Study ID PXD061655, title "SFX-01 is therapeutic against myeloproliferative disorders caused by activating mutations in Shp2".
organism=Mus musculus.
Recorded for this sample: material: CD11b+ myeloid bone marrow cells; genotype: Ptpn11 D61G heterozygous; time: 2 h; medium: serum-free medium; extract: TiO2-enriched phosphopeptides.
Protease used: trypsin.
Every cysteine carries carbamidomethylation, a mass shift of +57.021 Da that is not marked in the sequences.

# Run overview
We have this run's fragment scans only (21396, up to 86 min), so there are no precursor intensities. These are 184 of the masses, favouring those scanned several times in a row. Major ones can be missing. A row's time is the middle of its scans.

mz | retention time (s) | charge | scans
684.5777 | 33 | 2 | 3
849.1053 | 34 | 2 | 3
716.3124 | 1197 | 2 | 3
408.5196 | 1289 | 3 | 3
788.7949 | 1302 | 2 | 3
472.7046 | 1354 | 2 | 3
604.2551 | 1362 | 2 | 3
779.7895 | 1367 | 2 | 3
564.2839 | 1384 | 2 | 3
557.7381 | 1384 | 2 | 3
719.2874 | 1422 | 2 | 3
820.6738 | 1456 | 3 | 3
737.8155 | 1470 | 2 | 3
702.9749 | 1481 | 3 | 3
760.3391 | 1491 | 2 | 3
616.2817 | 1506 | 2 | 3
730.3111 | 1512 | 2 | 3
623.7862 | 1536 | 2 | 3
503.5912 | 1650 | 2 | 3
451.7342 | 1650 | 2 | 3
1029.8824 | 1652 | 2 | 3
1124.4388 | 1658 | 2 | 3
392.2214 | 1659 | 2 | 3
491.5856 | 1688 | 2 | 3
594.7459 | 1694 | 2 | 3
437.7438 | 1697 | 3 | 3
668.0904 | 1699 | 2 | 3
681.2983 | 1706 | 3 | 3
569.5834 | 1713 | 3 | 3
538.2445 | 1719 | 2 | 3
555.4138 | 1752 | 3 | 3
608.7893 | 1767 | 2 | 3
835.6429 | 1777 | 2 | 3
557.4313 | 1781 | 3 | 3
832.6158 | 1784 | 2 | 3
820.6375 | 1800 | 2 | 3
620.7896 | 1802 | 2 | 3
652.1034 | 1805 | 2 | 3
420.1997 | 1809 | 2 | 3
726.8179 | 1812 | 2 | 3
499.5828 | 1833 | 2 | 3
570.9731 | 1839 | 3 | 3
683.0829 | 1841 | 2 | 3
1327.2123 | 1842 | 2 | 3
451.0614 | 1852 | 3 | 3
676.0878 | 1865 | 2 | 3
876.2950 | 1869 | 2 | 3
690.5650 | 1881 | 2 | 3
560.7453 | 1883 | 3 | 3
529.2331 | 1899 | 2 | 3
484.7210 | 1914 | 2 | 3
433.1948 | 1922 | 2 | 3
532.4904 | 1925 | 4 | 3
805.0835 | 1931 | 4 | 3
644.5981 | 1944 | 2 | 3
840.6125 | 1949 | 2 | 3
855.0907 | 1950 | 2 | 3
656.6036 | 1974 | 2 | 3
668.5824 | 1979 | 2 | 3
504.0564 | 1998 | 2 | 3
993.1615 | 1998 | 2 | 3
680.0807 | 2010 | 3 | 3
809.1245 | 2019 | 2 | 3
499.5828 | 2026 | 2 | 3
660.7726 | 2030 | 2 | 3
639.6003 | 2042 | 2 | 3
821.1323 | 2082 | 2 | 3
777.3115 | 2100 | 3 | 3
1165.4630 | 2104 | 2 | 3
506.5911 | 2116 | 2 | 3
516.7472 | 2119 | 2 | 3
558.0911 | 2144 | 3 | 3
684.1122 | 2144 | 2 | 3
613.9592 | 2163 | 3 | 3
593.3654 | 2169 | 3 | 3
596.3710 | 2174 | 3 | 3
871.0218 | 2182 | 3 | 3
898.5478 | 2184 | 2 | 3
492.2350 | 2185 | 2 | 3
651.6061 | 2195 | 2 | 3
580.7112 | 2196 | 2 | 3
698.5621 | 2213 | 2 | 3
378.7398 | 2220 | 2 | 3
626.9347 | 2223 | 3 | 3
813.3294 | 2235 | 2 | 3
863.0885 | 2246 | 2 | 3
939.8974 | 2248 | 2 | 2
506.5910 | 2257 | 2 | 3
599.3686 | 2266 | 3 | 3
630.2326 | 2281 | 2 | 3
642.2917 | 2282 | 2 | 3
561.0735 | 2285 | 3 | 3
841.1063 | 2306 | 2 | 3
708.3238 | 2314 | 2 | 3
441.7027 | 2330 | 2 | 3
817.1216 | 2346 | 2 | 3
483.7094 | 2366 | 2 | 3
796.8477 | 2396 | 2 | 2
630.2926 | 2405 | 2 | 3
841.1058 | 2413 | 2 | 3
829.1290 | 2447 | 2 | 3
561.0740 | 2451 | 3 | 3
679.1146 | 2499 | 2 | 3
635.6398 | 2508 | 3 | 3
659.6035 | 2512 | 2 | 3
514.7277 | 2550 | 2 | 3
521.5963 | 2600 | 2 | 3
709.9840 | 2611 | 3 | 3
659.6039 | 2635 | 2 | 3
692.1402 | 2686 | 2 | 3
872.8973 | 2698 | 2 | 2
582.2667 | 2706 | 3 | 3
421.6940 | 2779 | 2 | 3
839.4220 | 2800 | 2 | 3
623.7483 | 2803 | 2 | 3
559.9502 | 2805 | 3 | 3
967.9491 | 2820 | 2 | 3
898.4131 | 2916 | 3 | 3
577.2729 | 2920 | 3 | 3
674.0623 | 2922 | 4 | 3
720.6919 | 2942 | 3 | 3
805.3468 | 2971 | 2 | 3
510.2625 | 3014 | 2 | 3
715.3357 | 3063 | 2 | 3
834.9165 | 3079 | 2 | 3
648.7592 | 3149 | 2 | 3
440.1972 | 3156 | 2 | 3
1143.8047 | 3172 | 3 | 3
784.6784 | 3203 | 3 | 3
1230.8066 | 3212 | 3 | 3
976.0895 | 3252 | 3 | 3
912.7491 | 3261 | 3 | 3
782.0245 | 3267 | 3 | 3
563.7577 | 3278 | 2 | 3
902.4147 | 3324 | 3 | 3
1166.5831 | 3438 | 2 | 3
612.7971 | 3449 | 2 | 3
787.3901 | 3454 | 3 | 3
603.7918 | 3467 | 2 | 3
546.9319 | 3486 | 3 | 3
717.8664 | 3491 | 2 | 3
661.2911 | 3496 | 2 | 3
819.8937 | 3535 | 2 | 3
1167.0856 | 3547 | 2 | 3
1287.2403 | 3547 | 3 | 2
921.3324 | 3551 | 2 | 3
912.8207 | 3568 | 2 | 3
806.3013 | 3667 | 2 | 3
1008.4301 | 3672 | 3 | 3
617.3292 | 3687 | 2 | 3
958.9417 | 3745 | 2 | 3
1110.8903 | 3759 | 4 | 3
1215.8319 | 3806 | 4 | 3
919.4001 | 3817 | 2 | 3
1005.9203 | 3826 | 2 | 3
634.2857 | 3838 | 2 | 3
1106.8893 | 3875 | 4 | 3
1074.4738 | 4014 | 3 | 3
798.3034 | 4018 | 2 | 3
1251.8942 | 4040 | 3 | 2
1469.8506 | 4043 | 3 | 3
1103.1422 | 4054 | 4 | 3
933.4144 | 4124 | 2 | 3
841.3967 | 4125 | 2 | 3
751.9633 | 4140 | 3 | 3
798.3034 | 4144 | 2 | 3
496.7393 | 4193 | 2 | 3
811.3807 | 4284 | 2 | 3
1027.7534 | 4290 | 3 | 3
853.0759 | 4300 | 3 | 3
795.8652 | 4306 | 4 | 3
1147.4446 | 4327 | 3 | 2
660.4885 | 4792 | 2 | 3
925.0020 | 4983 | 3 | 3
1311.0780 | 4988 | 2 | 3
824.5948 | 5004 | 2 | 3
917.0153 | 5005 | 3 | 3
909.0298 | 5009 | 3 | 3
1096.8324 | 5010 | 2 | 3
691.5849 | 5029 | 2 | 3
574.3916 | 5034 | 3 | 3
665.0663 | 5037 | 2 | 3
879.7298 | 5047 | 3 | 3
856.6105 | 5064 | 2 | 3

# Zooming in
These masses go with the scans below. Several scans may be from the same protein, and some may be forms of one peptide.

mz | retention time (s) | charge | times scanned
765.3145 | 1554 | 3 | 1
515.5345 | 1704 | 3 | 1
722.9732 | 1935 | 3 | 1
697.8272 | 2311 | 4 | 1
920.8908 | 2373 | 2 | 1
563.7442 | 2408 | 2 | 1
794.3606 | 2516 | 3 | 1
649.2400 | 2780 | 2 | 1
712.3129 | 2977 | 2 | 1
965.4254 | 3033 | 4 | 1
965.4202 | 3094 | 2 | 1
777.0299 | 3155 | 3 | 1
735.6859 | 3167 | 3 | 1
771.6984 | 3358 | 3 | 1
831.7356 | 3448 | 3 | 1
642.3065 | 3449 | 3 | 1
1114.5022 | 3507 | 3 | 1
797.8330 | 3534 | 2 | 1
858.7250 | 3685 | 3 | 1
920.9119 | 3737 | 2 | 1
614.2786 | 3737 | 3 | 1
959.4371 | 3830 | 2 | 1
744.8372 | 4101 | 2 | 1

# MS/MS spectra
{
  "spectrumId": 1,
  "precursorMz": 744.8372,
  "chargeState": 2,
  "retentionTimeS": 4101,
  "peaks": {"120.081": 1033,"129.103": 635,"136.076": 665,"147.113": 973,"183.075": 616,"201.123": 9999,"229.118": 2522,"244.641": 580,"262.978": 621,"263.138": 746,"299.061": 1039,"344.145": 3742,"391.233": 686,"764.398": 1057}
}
Proposed peptide: DIDITS(+79.97)PEFMIK
Reliability: likely
Alternatives: DIDIT(+79.97)SPEFMIK (unlikely)
Protein: AHNAK nucleoprotein (Ahnak, E9Q616)
Labelled peaks for the leading candidate:
- 120.081: immonium F
- 129.103: y1-H2O
- 147.113: y1
- 201.123: a2
- 229.118: b2
- 344.145: b3
- 391.233: y3
- 764.398: y6

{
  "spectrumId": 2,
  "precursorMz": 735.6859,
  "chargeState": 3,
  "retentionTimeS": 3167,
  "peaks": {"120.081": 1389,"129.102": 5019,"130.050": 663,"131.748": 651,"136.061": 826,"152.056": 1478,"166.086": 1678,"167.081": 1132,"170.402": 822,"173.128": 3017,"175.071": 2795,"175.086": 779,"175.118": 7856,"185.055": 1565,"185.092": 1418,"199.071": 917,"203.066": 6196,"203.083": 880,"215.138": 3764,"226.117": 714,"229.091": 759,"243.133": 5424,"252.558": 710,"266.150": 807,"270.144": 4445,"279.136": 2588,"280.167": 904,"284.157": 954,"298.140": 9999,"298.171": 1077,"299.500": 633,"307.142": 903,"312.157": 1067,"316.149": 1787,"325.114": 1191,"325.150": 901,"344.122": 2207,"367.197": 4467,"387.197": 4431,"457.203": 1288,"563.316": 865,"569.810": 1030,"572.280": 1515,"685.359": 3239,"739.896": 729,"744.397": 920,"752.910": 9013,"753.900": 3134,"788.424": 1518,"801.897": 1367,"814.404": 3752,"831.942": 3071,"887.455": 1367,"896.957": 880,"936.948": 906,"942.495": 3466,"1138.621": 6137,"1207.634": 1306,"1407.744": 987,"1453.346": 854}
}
Proposed peptide: DSLESAPSLS(+79.97)PVKELNAPDR
Reliability: probable
Alternatives: DSLESAPS(+79.97)LSPVKELNAPDR (unlikely)
Protein: Centrosome-associated protein 350 (Cep350, E9Q309)
Labelled peaks for the leading candidate:
- 167.081: internal-PS-H2O
- 175.071: a2
- 175.118: y1
- 185.055: b2-H2O
- 185.092: internal-PS
- 203.066: b2
- 215.138: internal-LE-CO
- 243.133: internal-LE
- 298.140: b3-H2O
- 316.149: b3
- 387.197: y3
- 569.810: y10²⁺
- 572.280: y5
- 685.359: y6
- 752.910: y14-H3PO4²⁺
- 788.424: y15-H3PO4²⁺
- 801.897: y14²⁺
- 814.404: y7
- 831.942: y16-H3PO4²⁺
- 936.948: y17-NH3²⁺
- 942.495: y8
- 1138.621: y10
- 1207.634: y11-H3PO4
- 1407.744: y13-H3PO4

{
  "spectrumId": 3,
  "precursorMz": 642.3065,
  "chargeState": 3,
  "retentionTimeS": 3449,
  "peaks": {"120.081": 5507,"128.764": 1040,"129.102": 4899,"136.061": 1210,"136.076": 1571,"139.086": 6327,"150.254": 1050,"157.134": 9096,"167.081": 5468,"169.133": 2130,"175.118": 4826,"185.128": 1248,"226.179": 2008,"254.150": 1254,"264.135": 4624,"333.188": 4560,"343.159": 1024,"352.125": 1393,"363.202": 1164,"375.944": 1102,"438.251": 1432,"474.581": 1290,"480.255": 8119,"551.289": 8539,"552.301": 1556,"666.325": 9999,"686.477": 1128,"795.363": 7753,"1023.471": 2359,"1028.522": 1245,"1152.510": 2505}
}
Proposed peptide: AIS(+79.97)PPVKEDIEDAFSAR
Reliability: confident
Protein: Centrosome-associated protein 350 (Cep350, E9Q309)
Labelled peaks:
- 120.081: immonium F
- 157.134: a2
- 175.118: y1
- 185.128: b2
- 254.150: b3-H3PO4
- 333.188: y3
- 352.125: b3
- 480.255: y4
- 551.289: y5
- 666.325: y6
- 795.363: y7
- 1023.471: y9
- 1152.510: y10

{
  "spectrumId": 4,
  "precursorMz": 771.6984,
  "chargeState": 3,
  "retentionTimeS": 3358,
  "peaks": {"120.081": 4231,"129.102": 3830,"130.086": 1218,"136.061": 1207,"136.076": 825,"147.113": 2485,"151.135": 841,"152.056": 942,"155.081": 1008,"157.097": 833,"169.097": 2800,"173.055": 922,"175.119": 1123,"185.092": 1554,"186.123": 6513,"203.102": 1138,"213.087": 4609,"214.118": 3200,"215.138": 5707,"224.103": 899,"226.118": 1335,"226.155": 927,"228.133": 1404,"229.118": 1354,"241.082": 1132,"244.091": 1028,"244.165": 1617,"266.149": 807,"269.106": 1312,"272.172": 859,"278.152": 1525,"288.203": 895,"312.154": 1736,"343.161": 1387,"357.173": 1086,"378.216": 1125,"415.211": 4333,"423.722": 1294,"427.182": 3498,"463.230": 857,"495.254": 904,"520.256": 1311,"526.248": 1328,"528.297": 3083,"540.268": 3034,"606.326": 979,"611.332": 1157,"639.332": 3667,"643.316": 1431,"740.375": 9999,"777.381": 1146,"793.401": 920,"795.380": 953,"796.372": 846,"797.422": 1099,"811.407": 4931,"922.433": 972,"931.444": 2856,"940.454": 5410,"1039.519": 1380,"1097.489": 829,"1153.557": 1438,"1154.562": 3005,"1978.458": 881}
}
Proposed peptide: VPDVDISS(+79.97)PGINVEAPDIHMK
Reliability: likely
Alternatives: VPDVDIS(+79.97)SPGINVEAPDIHMK (unlikely)
Protein: AHNAK nucleoprotein (Ahnak, E9Q616)
Labelled peaks for the leading candidate:
- 129.102: y1-H2O
- 130.086: y1-NH3
- 147.113: y1
- 278.152: y2
- 312.154: b3
- 343.161: internal-NVE
- 415.211: y3
- 427.182: internal-PDVD
- 463.230: internal-PDIH
- 520.256: y9²⁺
- 526.248: b5
- 528.297: y4
- 540.268: internal-PDVDI
- 639.332: b6
- 643.316: y5
- 740.375: y6
- 793.401: y7-H2O
- 795.380: b8-H3PO4
- 811.407: y7
- 922.433: y8-H2O
- 940.454: y8
- 1039.519: y9
- 1153.557: y10

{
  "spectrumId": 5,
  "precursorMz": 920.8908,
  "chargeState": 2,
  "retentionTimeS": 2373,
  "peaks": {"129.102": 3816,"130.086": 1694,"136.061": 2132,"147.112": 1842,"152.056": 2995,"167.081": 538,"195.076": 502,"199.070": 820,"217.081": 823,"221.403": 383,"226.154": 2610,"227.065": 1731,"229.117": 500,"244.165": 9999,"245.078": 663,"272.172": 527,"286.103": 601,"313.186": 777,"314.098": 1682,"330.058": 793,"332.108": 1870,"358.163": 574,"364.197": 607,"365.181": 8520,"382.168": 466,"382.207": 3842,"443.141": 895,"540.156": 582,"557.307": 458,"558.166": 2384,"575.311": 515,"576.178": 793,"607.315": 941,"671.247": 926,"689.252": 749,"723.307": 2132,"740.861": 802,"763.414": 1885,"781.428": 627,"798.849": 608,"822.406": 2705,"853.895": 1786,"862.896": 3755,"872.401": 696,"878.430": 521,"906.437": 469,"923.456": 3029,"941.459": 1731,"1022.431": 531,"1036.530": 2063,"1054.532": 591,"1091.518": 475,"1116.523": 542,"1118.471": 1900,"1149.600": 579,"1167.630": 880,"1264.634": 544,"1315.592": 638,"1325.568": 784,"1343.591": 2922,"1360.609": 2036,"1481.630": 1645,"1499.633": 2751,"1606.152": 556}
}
Proposed peptide: EDSEDLLCRPQSS(+79.97)PK
Reliability: probable
Protein: Ligand dependent nuclear receptor corepressor (Lcor, A0A571BF12)
Labelled peaks:
- 129.102: y1-H2O
- 130.086: y1-NH3
- 147.112: y1
- 217.081: a2
- 226.154: y2-H2O
- 227.065: b2-H2O
- 229.117: internal-DL
- 244.165: y2
- 245.078: b2
- 313.186: y3-H3PO4
- 314.098: b3-H2O
- 332.108: b3
- 358.163: internal-EDL
- 443.141: b4-H2O
- 558.166: b5-H2O
- 576.178: b5
- 671.247: b6-H2O
- 689.252: b6
- 723.307: y6
- 781.428: y7-H3PO4
- 798.849: y13²⁺
- 941.459: y8-H3PO4
- 1054.532: y9-H3PO4
- 1118.471: b9
- 1167.630: y10-H3PO4
- 1315.592: a11
- 1325.568: b11-H2O
- 1343.591: b11
- 1499.633: b13-H3PO4

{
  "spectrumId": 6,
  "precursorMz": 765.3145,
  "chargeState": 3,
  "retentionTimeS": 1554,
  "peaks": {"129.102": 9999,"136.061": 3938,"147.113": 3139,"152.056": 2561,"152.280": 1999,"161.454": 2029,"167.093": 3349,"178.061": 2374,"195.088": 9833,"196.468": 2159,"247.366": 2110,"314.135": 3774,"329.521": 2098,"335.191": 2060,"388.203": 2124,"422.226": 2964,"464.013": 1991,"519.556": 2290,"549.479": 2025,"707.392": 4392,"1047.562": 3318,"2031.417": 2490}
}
Proposed peptide: GHHDDSDEDAS(+79.97)PDKTALSSTK isolated at M+1
Reliability: likely
Alternatives: GHHDDS(+79.97)DEDASPDKTALSSTK isolated at M+1 (unlikely)
Protein: Centrosome-associated protein 350 (Cep350, E9Q309)
Labelled peaks for the leading candidate:
- 129.102: y1-H2O
- 147.113: y1
- 167.093: a2
- 195.088: b2
- 314.135: b3-H2O
- 335.191: y3
- 422.226: y4
- 707.392: y7
- 1047.562: y10

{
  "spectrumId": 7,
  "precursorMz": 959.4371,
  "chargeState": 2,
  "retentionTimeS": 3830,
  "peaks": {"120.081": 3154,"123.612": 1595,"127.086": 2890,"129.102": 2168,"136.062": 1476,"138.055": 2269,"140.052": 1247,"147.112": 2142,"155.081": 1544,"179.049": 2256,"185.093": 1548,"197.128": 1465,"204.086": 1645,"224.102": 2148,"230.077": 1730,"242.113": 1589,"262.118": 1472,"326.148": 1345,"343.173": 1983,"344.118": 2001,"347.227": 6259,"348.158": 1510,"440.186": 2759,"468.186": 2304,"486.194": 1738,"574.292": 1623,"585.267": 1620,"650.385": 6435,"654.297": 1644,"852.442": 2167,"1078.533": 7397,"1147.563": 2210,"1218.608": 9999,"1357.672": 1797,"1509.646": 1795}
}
Proposed peptide: GPSFNVAS(+79.97)PESDFGVSLK
Reliability: confident
Protein: AHNAK nucleoprotein (Ahnak, E9Q616)
Labelled peaks:
- 120.081: immonium F
- 127.086: a2
- 129.102: y1-H2O
- 147.112: y1
- 155.081: b2
- 185.093: internal-PS
- 224.102: b3-H2O
- 242.113: b3
- 262.118: internal-FN
- 347.227: y3
- 486.194: b5-NH3
- 585.267: b6-NH3
- 650.385: y6
- 852.442: y8
- 1078.533: y10
- 1147.563: y11-H3PO4

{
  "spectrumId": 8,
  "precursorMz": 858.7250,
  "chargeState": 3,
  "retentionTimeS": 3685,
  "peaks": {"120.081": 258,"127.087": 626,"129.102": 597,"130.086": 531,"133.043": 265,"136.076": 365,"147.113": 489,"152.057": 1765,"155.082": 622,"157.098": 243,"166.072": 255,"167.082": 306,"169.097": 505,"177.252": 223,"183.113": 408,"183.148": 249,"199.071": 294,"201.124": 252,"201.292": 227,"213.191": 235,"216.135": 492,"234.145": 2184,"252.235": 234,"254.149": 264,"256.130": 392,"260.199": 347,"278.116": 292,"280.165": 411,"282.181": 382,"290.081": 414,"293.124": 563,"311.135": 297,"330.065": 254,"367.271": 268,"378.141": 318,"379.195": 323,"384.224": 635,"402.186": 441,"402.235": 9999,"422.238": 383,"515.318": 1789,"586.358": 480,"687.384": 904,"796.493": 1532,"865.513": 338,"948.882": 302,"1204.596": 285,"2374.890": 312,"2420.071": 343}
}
Proposed peptide: LSACEGSVSS(+79.97)PTLGPSS(+79.97)PLAIPASK isolated at M+1
Reliability: possible
Alternatives: LSACEGS(+79.97)VSSPTLGPSS(+79.97)PLAIPASK isolated at M+1 (unlikely); LSACEGSVS(+79.97)SPTLGPSS(+79.97)PLAIPASK isolated at M+1 (unlikely); LS(+79.97)ACEGSVSSPTLGPSS(+79.97)PLAIPASK isolated at M+1 (unlikely)
Protein: TBC1 domain family member 2B (Tbc1d2b, Q3U0J8), if the peptide is right
Labelled peaks for the leading candidate:
- 127.087: internal-GP-CO
- 129.102: y1-H2O
- 130.086: y1-NH3
- 133.043: immonium C(cam)
- 147.113: y1
- 155.082: internal-GP
- 169.097: internal-PA
- 183.113: b2-H2O
- 201.124: b2
- 216.135: y2-H2O
- 234.145: y2
- 254.149: b3-H2O
- 256.130: internal-PAS
- 282.181: internal-PLA
- 290.081: internal-CE
- 378.141: internal-S(+79.97)PL
- 384.224: y4-H2O
- 402.235: y4
- 515.318: y5
- 586.358: y6
- 796.493: y8
- 865.513: y9-H3PO4
- 1204.596: y12

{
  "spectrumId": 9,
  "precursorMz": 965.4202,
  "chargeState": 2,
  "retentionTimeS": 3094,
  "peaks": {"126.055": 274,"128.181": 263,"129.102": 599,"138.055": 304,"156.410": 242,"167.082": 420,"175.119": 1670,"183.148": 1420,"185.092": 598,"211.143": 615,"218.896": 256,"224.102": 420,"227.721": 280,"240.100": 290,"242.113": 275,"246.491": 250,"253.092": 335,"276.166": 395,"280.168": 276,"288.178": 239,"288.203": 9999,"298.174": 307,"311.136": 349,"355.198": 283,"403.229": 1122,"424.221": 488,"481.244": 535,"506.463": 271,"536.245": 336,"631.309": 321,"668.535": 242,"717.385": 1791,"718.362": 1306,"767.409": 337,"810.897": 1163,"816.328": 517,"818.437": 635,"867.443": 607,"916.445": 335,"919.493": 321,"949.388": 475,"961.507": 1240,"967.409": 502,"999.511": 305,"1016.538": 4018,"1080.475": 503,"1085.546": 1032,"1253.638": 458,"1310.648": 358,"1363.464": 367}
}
Proposed peptide: LPSGS(+79.97)GPAS(+79.97)PTTGSAVDIR
Reliability: probable
Protein: AHNAK nucleoprotein (Ahnak, E9Q616)
Labelled peaks:
- 167.082: internal-PS-H2O
- 175.119: y1
- 183.148: a2
- 185.092: internal-PS
- 211.143: b2
- 224.102: internal-PSG-H2O
- 242.113: internal-PSG
- 280.168: b3-H2O
- 288.203: y2
- 298.174: b3
- 355.198: b4
- 403.229: y3
- 424.221: b5-H3PO4
- 481.244: b6-H3PO4
- 717.385: y7
- 816.328: b9-H3PO4
- 818.437: y8
- 919.493: y9
- 999.511: y10-NH3
- 1016.538: y10
- 1085.546: y11-H3PO4
- 1253.638: y13-H3PO4

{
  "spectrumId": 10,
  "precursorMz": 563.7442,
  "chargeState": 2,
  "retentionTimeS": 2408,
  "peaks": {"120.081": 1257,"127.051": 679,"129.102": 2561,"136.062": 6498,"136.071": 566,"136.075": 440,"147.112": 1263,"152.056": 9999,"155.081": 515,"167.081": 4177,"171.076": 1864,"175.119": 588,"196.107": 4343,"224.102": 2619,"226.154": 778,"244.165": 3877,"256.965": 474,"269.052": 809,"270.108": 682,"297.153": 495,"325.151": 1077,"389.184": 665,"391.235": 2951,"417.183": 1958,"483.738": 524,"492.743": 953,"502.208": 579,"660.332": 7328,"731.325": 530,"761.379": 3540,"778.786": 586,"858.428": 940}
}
Proposed peptide: TS(+79.97)PTPGDFPK
Reliability: probable
Alternatives: T(+79.97)SPTPGDFPK (unlikely)
Protein: TBC1 domain family member 2B (Tbc1d2b, Q3U0J8)
Labelled peaks for the leading candidate:
- 120.081: immonium F
- 129.102: y1-H2O
- 147.112: y1
- 171.076: b2-H3PO4
- 226.154: y2-H2O
- 244.165: y2
- 269.052: b2
- 270.108: internal-PGD
- 391.235: y3
- 660.332: y6
- 761.379: y7
- 858.428: y8

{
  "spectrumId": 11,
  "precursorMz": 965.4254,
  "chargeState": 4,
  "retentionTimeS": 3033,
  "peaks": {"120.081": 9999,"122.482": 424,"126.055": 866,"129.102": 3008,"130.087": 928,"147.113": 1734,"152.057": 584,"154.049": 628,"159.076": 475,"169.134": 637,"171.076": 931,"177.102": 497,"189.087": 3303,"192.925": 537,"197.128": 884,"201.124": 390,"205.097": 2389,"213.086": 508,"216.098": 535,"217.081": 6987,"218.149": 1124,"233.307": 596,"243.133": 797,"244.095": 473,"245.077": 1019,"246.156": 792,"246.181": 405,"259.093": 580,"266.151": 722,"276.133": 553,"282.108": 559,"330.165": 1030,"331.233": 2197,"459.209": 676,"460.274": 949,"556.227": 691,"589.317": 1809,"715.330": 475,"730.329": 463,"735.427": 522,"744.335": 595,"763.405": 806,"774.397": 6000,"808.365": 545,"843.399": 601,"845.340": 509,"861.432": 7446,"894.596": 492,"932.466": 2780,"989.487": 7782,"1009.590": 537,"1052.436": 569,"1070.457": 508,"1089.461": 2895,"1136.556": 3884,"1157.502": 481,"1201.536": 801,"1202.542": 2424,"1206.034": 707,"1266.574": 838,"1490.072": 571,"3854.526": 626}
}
Proposed peptide: SELEDEKEEISS(+79.97)PDMCPRPESPVFGASGQEELAK isolated at M+1
Reliability: possible
Alternatives: SELEDEKEEISSPDMCPRPES(+79.97)PVFGASGQEELAK isolated at M+1 (unlikely); SELEDEKEEIS(+79.97)SPDMCPRPESPVFGASGQEELAK isolated at M+1 (unlikely)
Protein: Centrosome-associated protein 350 (Cep350, E9Q309)
Labelled peaks for the leading candidate:
- 120.081: immonium F
- 129.102: y1-H2O
- 130.087: y1-NH3
- 147.113: y1
- 159.076: internal-AS
- 169.134: internal-PV-CO
- 177.102: internal-FG-CO
- 189.087: a2
- 197.128: internal-PV
- 201.124: y2-NH3
- 205.097: internal-FG
- 213.086: internal-PD
- 216.098: internal-GAS
- 217.081: b2
- 218.149: y2
- 243.133: internal-EL
- 245.077: internal-ED
- 259.093: internal-EE
- 276.133: internal-FGA
- 330.165: b3
- 331.233: y3
- 459.209: b4
- 460.274: y4
- 556.227: b5-H2O
- 589.317: y5
- 774.397: y7
- 861.432: y8
- 932.466: y9
- 989.487: y10
- 1089.461: b9
- 1136.556: y11
- 1202.542: b10

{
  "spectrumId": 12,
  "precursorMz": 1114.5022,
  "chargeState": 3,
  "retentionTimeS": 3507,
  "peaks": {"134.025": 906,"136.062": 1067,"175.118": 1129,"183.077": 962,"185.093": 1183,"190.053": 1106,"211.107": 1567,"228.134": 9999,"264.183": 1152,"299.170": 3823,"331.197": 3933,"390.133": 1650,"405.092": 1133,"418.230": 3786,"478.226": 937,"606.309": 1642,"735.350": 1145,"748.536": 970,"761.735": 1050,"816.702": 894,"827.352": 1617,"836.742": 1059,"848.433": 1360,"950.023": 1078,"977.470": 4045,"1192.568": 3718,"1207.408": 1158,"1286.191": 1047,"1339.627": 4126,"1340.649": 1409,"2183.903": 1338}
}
Proposed peptide: VQAQPGS(+79.97)PEHSTLTEEMVFSQELESTSPSK isolated at M+1
Reliability: likely
Alternatives: VQAQPGSPEHS(+79.97)TLTEEMVFSQELESTSPSK isolated at M+1 (unlikely); VQAQPGSPEHST(+79.97)LTEEMVFSQELESTSPSK isolated at M+1 (unlikely); VQAQPGSPEHSTLT(+79.97)EEMVFSQELESTSPSK isolated at M+1 (unlikely)
Protein: Centrosome-associated protein 350 (Cep350, E9Q309)
Labelled peaks for the leading candidate:
- 185.093: internal-SP
- 211.107: b2-NH3
- 228.134: b2
- 299.170: b3
- 331.197: y3
- 390.133: internal-EEM
- 418.230: y4
- 606.309: y6
- 735.350: y7
- 848.433: y8
- 977.470: y9
- 1192.568: y11
- 1339.627: y12

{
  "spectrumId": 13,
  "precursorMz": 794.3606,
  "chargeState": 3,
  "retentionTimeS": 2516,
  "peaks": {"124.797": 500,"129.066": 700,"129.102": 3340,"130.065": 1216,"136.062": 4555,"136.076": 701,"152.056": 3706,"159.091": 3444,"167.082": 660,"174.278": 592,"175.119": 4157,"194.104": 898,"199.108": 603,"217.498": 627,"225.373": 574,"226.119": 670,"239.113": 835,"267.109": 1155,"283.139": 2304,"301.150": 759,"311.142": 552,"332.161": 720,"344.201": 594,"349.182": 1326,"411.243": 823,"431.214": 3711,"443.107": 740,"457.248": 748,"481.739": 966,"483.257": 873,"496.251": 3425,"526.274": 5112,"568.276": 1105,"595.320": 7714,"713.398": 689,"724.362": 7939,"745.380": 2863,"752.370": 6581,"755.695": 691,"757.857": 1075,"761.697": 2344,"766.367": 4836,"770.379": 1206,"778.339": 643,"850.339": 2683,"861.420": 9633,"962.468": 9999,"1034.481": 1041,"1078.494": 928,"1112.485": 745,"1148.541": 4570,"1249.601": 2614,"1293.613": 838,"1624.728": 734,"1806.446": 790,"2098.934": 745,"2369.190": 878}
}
Proposed peptide: KGDRS(+79.97)PEPGQTWTHEVFSSR
Reliability: confident
Protein: AHNAK nucleoprotein (Ahnak, E9Q616)
Labelled peaks:
- 159.091: immonium W
- 175.119: y1
- 239.113: internal-TH
- 267.109: internal-HE
- 283.139: b3-H2O
- 301.150: b3
- 332.161: y3-NH3
- 349.182: y3
- 431.214: y7²⁺
- 457.248: b4
- 481.739: y8²⁺
- 496.251: y4
- 526.274: b5-H3PO4
- 568.276: b11-H3PO4²⁺
- 595.320: y5
- 724.362: y6
- 752.370: b7-H3PO4
- 757.857: y13-NH3²⁺
- 761.697: precursor-H3PO4³⁺
- 766.367: y13²⁺
- 850.339: b7
- 861.420: y7
- 962.468: y8
- 1148.541: y9
- 1249.601: y10

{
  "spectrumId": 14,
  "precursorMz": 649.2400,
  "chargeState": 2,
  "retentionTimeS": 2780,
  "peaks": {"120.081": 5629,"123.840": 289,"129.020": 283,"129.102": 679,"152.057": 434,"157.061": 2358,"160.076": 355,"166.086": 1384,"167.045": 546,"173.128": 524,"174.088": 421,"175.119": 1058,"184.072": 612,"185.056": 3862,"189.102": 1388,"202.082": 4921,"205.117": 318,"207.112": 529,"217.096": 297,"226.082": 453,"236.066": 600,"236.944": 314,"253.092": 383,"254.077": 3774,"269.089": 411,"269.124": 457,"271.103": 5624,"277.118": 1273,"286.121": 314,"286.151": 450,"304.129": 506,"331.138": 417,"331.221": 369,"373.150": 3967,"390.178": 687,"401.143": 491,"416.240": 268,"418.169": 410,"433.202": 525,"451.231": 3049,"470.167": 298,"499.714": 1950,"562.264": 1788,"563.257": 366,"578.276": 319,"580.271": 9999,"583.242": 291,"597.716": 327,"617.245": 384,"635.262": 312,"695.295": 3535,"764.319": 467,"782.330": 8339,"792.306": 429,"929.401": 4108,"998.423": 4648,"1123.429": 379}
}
Proposed peptide: SNS(+79.97)FSDEREF
Reliability: confident
Protein: AHNAK nucleoprotein (Ahnak, E9Q616)
Labelled peaks:
- 120.081: immonium F
- 166.086: y1
- 174.088: a2
- 184.072: b2-H2O
- 185.056: b2-NH3
- 202.082: b2
- 271.103: b3-H3PO4
- 277.118: y2-H2O
- 286.151: internal-ER
- 418.169: b4-H3PO4
- 451.231: y3
- 499.714: y8-H3PO4²⁺
- 562.264: y4-H2O
- 580.271: y4
- 695.295: y5
- 764.319: y6-H2O
- 782.330: y6
- 929.401: y7
- 998.423: y8-H3PO4

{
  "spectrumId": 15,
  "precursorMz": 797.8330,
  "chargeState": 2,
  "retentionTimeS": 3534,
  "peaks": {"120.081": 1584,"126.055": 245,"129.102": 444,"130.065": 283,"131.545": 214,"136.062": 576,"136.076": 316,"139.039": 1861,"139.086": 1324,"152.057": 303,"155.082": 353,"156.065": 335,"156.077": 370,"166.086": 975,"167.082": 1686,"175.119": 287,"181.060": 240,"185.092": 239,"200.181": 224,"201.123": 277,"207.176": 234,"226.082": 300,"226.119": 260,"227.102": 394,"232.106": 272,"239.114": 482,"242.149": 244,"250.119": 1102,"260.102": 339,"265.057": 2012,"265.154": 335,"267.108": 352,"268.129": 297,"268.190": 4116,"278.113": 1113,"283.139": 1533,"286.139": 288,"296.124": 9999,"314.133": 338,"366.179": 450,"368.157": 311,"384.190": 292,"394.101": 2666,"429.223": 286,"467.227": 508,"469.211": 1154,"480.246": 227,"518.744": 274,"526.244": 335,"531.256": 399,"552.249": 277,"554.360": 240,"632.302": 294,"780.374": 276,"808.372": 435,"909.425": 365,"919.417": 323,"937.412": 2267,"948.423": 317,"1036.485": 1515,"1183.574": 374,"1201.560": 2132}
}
Proposed peptide: S(+79.97)PEPGQTWTHEVF
Reliability: confident
Protein: AHNAK nucleoprotein (Ahnak, E9Q616)
Labelled peaks:
- 120.081: immonium F
- 155.082: internal-PG
- 166.086: y1
- 167.082: b2-H3PO4
- 227.102: internal-PE
- 239.114: internal-TH
- 265.057: b2
- 265.154: y2
- 267.108: internal-HE
- 283.139: internal-PGQ
- 296.124: b3-H3PO4
- 366.179: internal-HEV
- 368.157: internal-THE
- 384.190: internal-PGQT
- 394.101: b3
- 467.227: internal-THEV
- 531.256: y4
- 552.249: b10-H3PO4²⁺
- 632.302: y5
- 919.417: y7
- 1201.560: y10

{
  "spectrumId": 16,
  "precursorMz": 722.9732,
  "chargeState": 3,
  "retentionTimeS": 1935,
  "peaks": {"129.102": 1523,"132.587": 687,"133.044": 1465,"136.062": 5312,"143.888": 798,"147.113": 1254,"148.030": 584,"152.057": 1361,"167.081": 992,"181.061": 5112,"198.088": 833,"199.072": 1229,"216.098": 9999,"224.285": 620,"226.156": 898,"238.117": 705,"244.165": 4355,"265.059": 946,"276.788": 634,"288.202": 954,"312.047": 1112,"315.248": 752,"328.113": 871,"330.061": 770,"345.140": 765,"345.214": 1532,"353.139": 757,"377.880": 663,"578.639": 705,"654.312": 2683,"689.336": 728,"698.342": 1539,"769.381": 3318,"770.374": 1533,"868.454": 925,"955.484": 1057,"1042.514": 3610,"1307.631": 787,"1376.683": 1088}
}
Proposed peptide: SQETSCPS(+79.97)PASSVASHETPK
Reliability: probable
Alternatives: SQETS(+79.97)CPSPASSVASHETPK (unlikely)
Protein: Synergin gamma (Synrg, Q5SV85)
Labelled peaks for the leading candidate:
- 129.102: y1-H2O
- 133.044: immonium C(cam)
- 147.113: y1
- 198.088: b2-H2O
- 199.072: b2-NH3
- 216.098: b2
- 226.156: y2-H2O
- 244.165: y2
- 265.059: internal-PS(+79.97)
- 328.113: b3-NH3
- 345.140: b3
- 345.214: y3
- 698.342: y6
- 769.381: y7
- 868.454: y8
- 955.484: y9
- 1042.514: y10
- 1376.683: y14-H3PO4

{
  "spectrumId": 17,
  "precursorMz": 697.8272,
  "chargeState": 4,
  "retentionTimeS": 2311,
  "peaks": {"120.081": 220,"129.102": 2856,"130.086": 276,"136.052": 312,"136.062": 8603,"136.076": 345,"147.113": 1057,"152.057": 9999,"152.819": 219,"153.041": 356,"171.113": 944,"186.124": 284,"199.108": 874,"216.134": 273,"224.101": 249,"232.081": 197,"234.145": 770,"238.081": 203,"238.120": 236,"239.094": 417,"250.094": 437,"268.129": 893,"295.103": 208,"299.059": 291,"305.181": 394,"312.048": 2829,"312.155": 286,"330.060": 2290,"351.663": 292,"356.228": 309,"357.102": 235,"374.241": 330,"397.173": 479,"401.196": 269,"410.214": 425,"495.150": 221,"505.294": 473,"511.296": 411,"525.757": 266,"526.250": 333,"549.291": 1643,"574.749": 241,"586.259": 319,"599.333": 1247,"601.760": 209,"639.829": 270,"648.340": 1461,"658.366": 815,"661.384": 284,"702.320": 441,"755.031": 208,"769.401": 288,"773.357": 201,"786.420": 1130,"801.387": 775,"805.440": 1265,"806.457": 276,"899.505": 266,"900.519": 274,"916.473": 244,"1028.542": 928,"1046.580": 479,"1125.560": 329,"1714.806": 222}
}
Proposed peptide: SKGHYEVTGS(+79.97)DDEAGKLQGSGVSLASK isolated at M+1
Reliability: possible
Alternatives: SKGHYEVT(+79.97)GSDDEAGKLQGSGVSLASK isolated at M+1 (unlikely)
Protein: AHNAK nucleoprotein (Ahnak, E9Q616)
Labelled peaks for the leading candidate:
- 129.102: y1-H2O
- 130.086: y1-NH3
- 136.076: immonium Y
- 147.113: y1
- 199.108: b2-NH3
- 216.134: b2
- 234.145: y2
- 305.181: y3
- 351.663: b6²⁺
- 401.196: b7²⁺
- 410.214: b4
- 505.294: y5
- 661.384: y7
- 702.320: b6
- 801.387: b7
- 805.440: y9
- 916.473: y10-NH3
- 1046.580: y11

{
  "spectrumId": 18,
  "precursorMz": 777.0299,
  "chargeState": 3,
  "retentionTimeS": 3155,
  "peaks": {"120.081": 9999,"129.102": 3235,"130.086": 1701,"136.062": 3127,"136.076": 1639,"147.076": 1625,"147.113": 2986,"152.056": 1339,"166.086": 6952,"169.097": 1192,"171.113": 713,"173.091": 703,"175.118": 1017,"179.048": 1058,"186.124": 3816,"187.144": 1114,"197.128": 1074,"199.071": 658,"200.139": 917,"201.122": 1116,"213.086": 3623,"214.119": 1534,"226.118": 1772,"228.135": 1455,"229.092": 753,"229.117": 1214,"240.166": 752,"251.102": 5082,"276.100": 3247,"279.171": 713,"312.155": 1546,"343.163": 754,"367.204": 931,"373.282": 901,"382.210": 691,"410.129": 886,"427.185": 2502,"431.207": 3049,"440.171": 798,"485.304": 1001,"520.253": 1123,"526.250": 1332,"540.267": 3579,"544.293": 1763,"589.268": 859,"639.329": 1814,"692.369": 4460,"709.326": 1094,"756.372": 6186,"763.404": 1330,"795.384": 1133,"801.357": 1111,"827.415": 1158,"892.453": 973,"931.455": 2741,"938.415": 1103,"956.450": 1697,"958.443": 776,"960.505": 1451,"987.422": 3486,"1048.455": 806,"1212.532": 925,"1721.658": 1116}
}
Proposed peptide: VPDVDISS(+79.97)PGINVEAPDIHM(+15.99)K
Reliability: likely
Alternatives: VPDVDIS(+79.97)SPGINVEAPDIHM(+15.99)K (unlikely)
Protein: AHNAK nucleoprotein (Ahnak, E9Q616)
Labelled peaks for the leading candidate:
- 129.102: y1-H2O
- 130.086: y1-NH3
- 147.113: y1
- 197.128: b2
- 312.155: b3
- 343.163: internal-NVE
- 382.210: internal-PGIN
- 427.185: internal-PDVD
- 431.207: y3
- 526.250: b5
- 540.267: internal-PDVDI
- 544.293: y4
- 639.329: b6
- 692.369: y6-CH4SO
- 756.372: y6
- 763.404: y7-CH4SO
- 795.384: b8-H3PO4
- 827.415: y7
- 892.453: y8-CH4SO
- 956.450: y8

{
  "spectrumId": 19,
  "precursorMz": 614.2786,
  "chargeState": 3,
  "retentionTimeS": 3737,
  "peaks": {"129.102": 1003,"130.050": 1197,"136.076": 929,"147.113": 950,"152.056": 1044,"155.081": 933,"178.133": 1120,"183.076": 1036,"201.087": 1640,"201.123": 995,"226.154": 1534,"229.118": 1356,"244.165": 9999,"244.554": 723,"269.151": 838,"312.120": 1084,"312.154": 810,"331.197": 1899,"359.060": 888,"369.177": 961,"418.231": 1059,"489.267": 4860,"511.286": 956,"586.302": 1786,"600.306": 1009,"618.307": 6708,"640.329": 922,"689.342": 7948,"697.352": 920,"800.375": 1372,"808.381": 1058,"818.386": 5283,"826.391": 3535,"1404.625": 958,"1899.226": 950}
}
Proposed peptide: ASLGS(+79.97)LEGEVEAEASSPK
Reliability: possible
Alternatives: AS(+79.97)LGSLEGEVEAEASSPK (possible)
Protein: AHNAK nucleoprotein (Ahnak, E9Q616)
Labelled peaks for the leading candidate:
- 129.102: y1-H2O
- 147.113: y1
- 183.076: internal-EA-H2O
- 201.087: internal-EA
- 201.123: internal-SL
- 226.154: y2-H2O
- 229.118: internal-EV
- 244.165: y2
- 331.197: y3
- 418.231: y4
- 489.267: y5
- 511.286: b6-H3PO4
- 618.307: y6
- 640.329: b7-H3PO4
- 689.342: y7
- 697.352: b8-H3PO4
- 800.375: y8-H2O
- 818.386: y8
- 826.391: b9-H3PO4

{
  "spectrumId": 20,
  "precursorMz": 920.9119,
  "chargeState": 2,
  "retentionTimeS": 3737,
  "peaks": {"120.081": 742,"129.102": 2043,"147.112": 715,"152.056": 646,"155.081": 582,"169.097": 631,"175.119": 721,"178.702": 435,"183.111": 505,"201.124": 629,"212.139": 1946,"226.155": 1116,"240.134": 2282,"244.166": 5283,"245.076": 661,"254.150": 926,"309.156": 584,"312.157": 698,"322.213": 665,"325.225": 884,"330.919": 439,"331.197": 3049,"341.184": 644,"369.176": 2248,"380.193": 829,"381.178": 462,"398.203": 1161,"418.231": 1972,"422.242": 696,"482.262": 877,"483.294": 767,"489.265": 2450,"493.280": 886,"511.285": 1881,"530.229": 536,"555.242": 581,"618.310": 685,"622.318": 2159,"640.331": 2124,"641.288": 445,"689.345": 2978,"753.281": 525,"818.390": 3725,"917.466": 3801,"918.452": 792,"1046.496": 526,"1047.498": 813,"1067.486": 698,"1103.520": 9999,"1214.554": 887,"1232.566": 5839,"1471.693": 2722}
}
Proposed peptide: ASLGS(+79.97)LEGEVEAEASSPK
Reliability: likely
Alternatives: AS(+79.97)LGSLEGEVEAEASSPK (unlikely)
Protein: AHNAK nucleoprotein (Ahnak, E9Q616)
Labelled peaks for the leading candidate:
- 129.102: y1-H2O
- 147.112: y1
- 183.111: internal-SL-H2O
- 201.124: internal-SL
- 226.155: y2-H2O
- 244.166: y2
- 254.150: b3-H2O
- 331.197: y3
- 398.203: b5-H3PO4
- 418.231: y4
- 489.265: y5
- 511.285: b6-H3PO4
- 618.310: y6
- 640.331: b7-H3PO4
- 689.345: y7
- 818.390: y8
- 917.466: y9
- 1046.496: y10
- 1103.520: y11
- 1214.554: y12-H2O
- 1232.566: y12
- 1471.693: y15-H3PO4

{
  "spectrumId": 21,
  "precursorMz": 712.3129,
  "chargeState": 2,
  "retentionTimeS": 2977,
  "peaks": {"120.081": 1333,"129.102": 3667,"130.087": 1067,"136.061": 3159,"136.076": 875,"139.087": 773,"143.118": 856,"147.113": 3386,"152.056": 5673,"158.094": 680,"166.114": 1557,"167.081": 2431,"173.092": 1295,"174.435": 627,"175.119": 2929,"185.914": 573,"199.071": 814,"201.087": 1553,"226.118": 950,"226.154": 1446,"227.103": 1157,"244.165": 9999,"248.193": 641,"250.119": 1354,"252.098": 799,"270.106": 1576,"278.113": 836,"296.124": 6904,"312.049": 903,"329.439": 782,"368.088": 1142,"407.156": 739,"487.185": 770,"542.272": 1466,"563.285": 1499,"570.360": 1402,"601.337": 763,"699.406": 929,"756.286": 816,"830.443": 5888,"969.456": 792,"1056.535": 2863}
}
Proposed peptide: AES(+79.97)PEMEVNLPK
Reliability: confident
Protein: AHNAK nucleoprotein (Ahnak, E9Q616)
Labelled peaks:
- 129.102: y1-H2O
- 130.087: y1-NH3
- 147.113: y1
- 173.092: a2
- 201.087: b2
- 226.154: y2-H2O
- 227.103: internal-PE
- 244.165: y2
- 270.106: b3-H3PO4
- 368.088: b3
- 487.185: internal-PEME
- 563.285: y10-H3PO4²⁺
- 570.360: y5
- 699.406: y6
- 756.286: b7-H3PO4
- 830.443: y7
- 1056.535: y9

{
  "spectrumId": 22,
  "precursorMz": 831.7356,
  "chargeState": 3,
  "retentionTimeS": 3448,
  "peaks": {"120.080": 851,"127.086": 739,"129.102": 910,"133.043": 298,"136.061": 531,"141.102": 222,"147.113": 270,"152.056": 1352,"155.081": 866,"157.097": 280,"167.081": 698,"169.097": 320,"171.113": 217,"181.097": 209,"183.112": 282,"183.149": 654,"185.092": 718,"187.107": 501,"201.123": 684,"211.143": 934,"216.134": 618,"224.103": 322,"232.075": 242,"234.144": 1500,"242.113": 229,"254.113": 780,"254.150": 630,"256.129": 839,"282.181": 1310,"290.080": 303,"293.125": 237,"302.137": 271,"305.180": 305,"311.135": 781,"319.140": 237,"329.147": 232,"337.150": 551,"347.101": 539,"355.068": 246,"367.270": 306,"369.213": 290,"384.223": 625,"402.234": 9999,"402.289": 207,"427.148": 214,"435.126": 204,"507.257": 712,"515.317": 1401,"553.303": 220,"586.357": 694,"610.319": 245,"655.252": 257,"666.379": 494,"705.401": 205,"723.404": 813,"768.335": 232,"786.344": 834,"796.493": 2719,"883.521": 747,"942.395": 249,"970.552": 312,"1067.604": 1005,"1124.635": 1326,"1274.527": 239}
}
Proposed peptide: LSACEGSVSS(+79.97)PTLGPSSPLAIPASK
Reliability: possible
Alternatives: LSACEGS(+79.97)VSSPTLGPSSPLAIPASK (unlikely); LSACEGSVS(+79.97)SPTLGPSSPLAIPASK (unlikely); LSACEGSVSSPT(+79.97)LGPSSPLAIPASK (unlikely)
Protein: TBC1 domain family member 2B (Tbc1d2b, Q3U0J8)
Labelled peaks for the leading candidate:
- 127.086: internal-GP-CO
- 129.102: y1-H2O
- 133.043: immonium C(cam)
- 141.102: internal-PA-CO
- 147.113: y1
- 155.081: internal-GP
- 157.097: internal-PS-CO
- 167.081: internal-PS-H2O
- 169.097: internal-PA
- 171.113: internal-LG
- 183.112: b2-H2O
- 183.149: internal-PL-CO
- 185.092: internal-PS
- 187.107: internal-SV
- 201.123: b2
- 211.143: internal-PL
- 216.134: y2-H2O
- 224.103: internal-GPS-H2O
- 232.075: internal-AC
- 234.144: y2
- 242.113: internal-GPS
- 254.150: b3-H2O
- 256.129: internal-PAS
- 282.181: internal-PLA
- 290.080: internal-CE
- 305.180: y3
- 329.147: internal-GPSS
- 347.101: internal-CEG
- 369.213: internal-PTLG
- 384.223: y4-H2O
- 402.234: y4
- 515.317: y5
- 586.357: y6
- 786.344: b8-H2O
- 796.493: y8
- 883.521: y9
- 970.552: y10
- 1067.604: y11
- 1124.635: y12

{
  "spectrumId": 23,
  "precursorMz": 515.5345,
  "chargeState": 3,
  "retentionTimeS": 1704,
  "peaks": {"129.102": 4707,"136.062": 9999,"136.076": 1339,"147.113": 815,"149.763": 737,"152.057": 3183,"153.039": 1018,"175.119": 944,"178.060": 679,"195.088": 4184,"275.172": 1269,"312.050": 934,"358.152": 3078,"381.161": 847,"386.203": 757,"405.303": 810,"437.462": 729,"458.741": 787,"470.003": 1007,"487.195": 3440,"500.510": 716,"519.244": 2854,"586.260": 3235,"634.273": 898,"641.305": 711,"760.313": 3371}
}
Proposed peptide: GHYEVTGS(+79.97)DDEAGK
Reliability: probable
Alternatives: GHYEVT(+79.97)GSDDEAGK (unlikely)
Protein: AHNAK nucleoprotein (Ahnak, E9Q616)
Labelled peaks for the leading candidate:
- 129.102: y1-H2O
- 136.076: immonium Y
- 147.113: y1
- 195.088: b2
- 275.172: y3
- 358.152: b3
- 386.203: y4-H2O
- 487.195: b4
- 519.244: y5
- 586.260: b5
- 634.273: y6
- 760.313: y8-H3PO4

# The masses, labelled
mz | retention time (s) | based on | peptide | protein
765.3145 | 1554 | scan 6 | GHHDDSDEDAS(+79.97)PDKTALSSTK isolated at M+1 (site uncertain) | Cep350
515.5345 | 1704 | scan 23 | GHYEVTGS(+79.97)DDEAGK (site uncertain) | Ahnak
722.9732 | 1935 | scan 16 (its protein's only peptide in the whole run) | SQETSCPS(+79.97)PASSVASHETPK (site uncertain) | Synrg (rests on one peptide)
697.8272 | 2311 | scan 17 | SKGHYEVTGS(+79.97)DDEAGKLQGSGVSLASK isolated at M+1 (site uncertain) | Ahnak
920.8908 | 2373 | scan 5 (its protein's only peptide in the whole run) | EDSEDLLCRPQSS(+79.97)PK | Lcor (rests on one peptide)
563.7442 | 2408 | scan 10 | TS(+79.97)PTPGDFPK (site uncertain) | Tbc1d2b
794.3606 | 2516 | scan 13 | KGDRS(+79.97)PEPGQTWTHEVFSSR | Ahnak
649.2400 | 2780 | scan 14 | SNS(+79.97)FSDEREF | Ahnak
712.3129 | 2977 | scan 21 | AES(+79.97)PEMEVNLPK | Ahnak
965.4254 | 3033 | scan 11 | SELEDEKEEISS(+79.97)PDMCPRPESPVFGASGQEELAK isolated at M+1 (site uncertain) | Cep350
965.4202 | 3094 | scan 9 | LPSGS(+79.97)GPAS(+79.97)PTTGSAVDIR | Ahnak
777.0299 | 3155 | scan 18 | VPDVDISS(+79.97)PGINVEAPDIHM(+15.99)K (site uncertain) | Ahnak
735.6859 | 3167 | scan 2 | DSLESAPSLS(+79.97)PVKELNAPDR (site uncertain) | Cep350
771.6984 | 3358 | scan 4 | VPDVDISS(+79.97)PGINVEAPDIHMK (site uncertain) | Ahnak
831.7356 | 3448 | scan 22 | LSACEGSVSS(+79.97)PTLGPSSPLAIPASK (site uncertain) | Tbc1d2b
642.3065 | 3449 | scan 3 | AIS(+79.97)PPVKEDIEDAFSAR | Cep350
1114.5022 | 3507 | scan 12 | VQAQPGS(+79.97)PEHSTLTEEMVFSQELESTSPSK isolated at M+1 (site uncertain) | Cep350
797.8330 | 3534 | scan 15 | S(+79.97)PEPGQTWTHEVF | Ahnak
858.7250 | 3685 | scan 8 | LSACEGSVSS(+79.97)PTLGPSS(+79.97)PLAIPASK isolated at M+1 (only a guess) | Tbc1d2b, if the peptide is right
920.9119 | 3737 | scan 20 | ASLGS(+79.97)LEGEVEAEASSPK (site uncertain) | Ahnak
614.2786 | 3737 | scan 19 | ASLGS(+79.97)LEGEVEAEASSPK (site uncertain) | Ahnak
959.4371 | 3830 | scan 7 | GPSFNVAS(+79.97)PESDFGVSLK | Ahnak
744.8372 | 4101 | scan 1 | DIDITS(+79.97)PEFMIK (site uncertain) | Ahnak

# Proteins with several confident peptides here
- Scans 1, 4, 7, 9, 13, 14, 15, 17, 18, 19, 20, 21 and 23: 11 peptides of AHNAK nucleoprotein (Ahnak, E9Q616). These scans cover residues 90-109, 173-184, 209-227, 891-902, 4899-4919, 5318-5335, 5521-5538, 5553-5562 and 5598-5624 of its 5656 residues.
- Scans 2, 3, 6, 11 and 12: 5 peptides of Centrosome-associated protein 350 (Cep350, E9Q309). These scans cover residues 872-888, 1636-1656, 1956-1985, 2212-2231 and 2798-2831 of its 3095 residues.
- Scans 10 and 22: 2 peptides of TBC1 domain family member 2B (Tbc1d2b, Q3U0J8). These scans cover residues 154-163 and 459-483 of its 965 residues. Scan 8 may belong here too.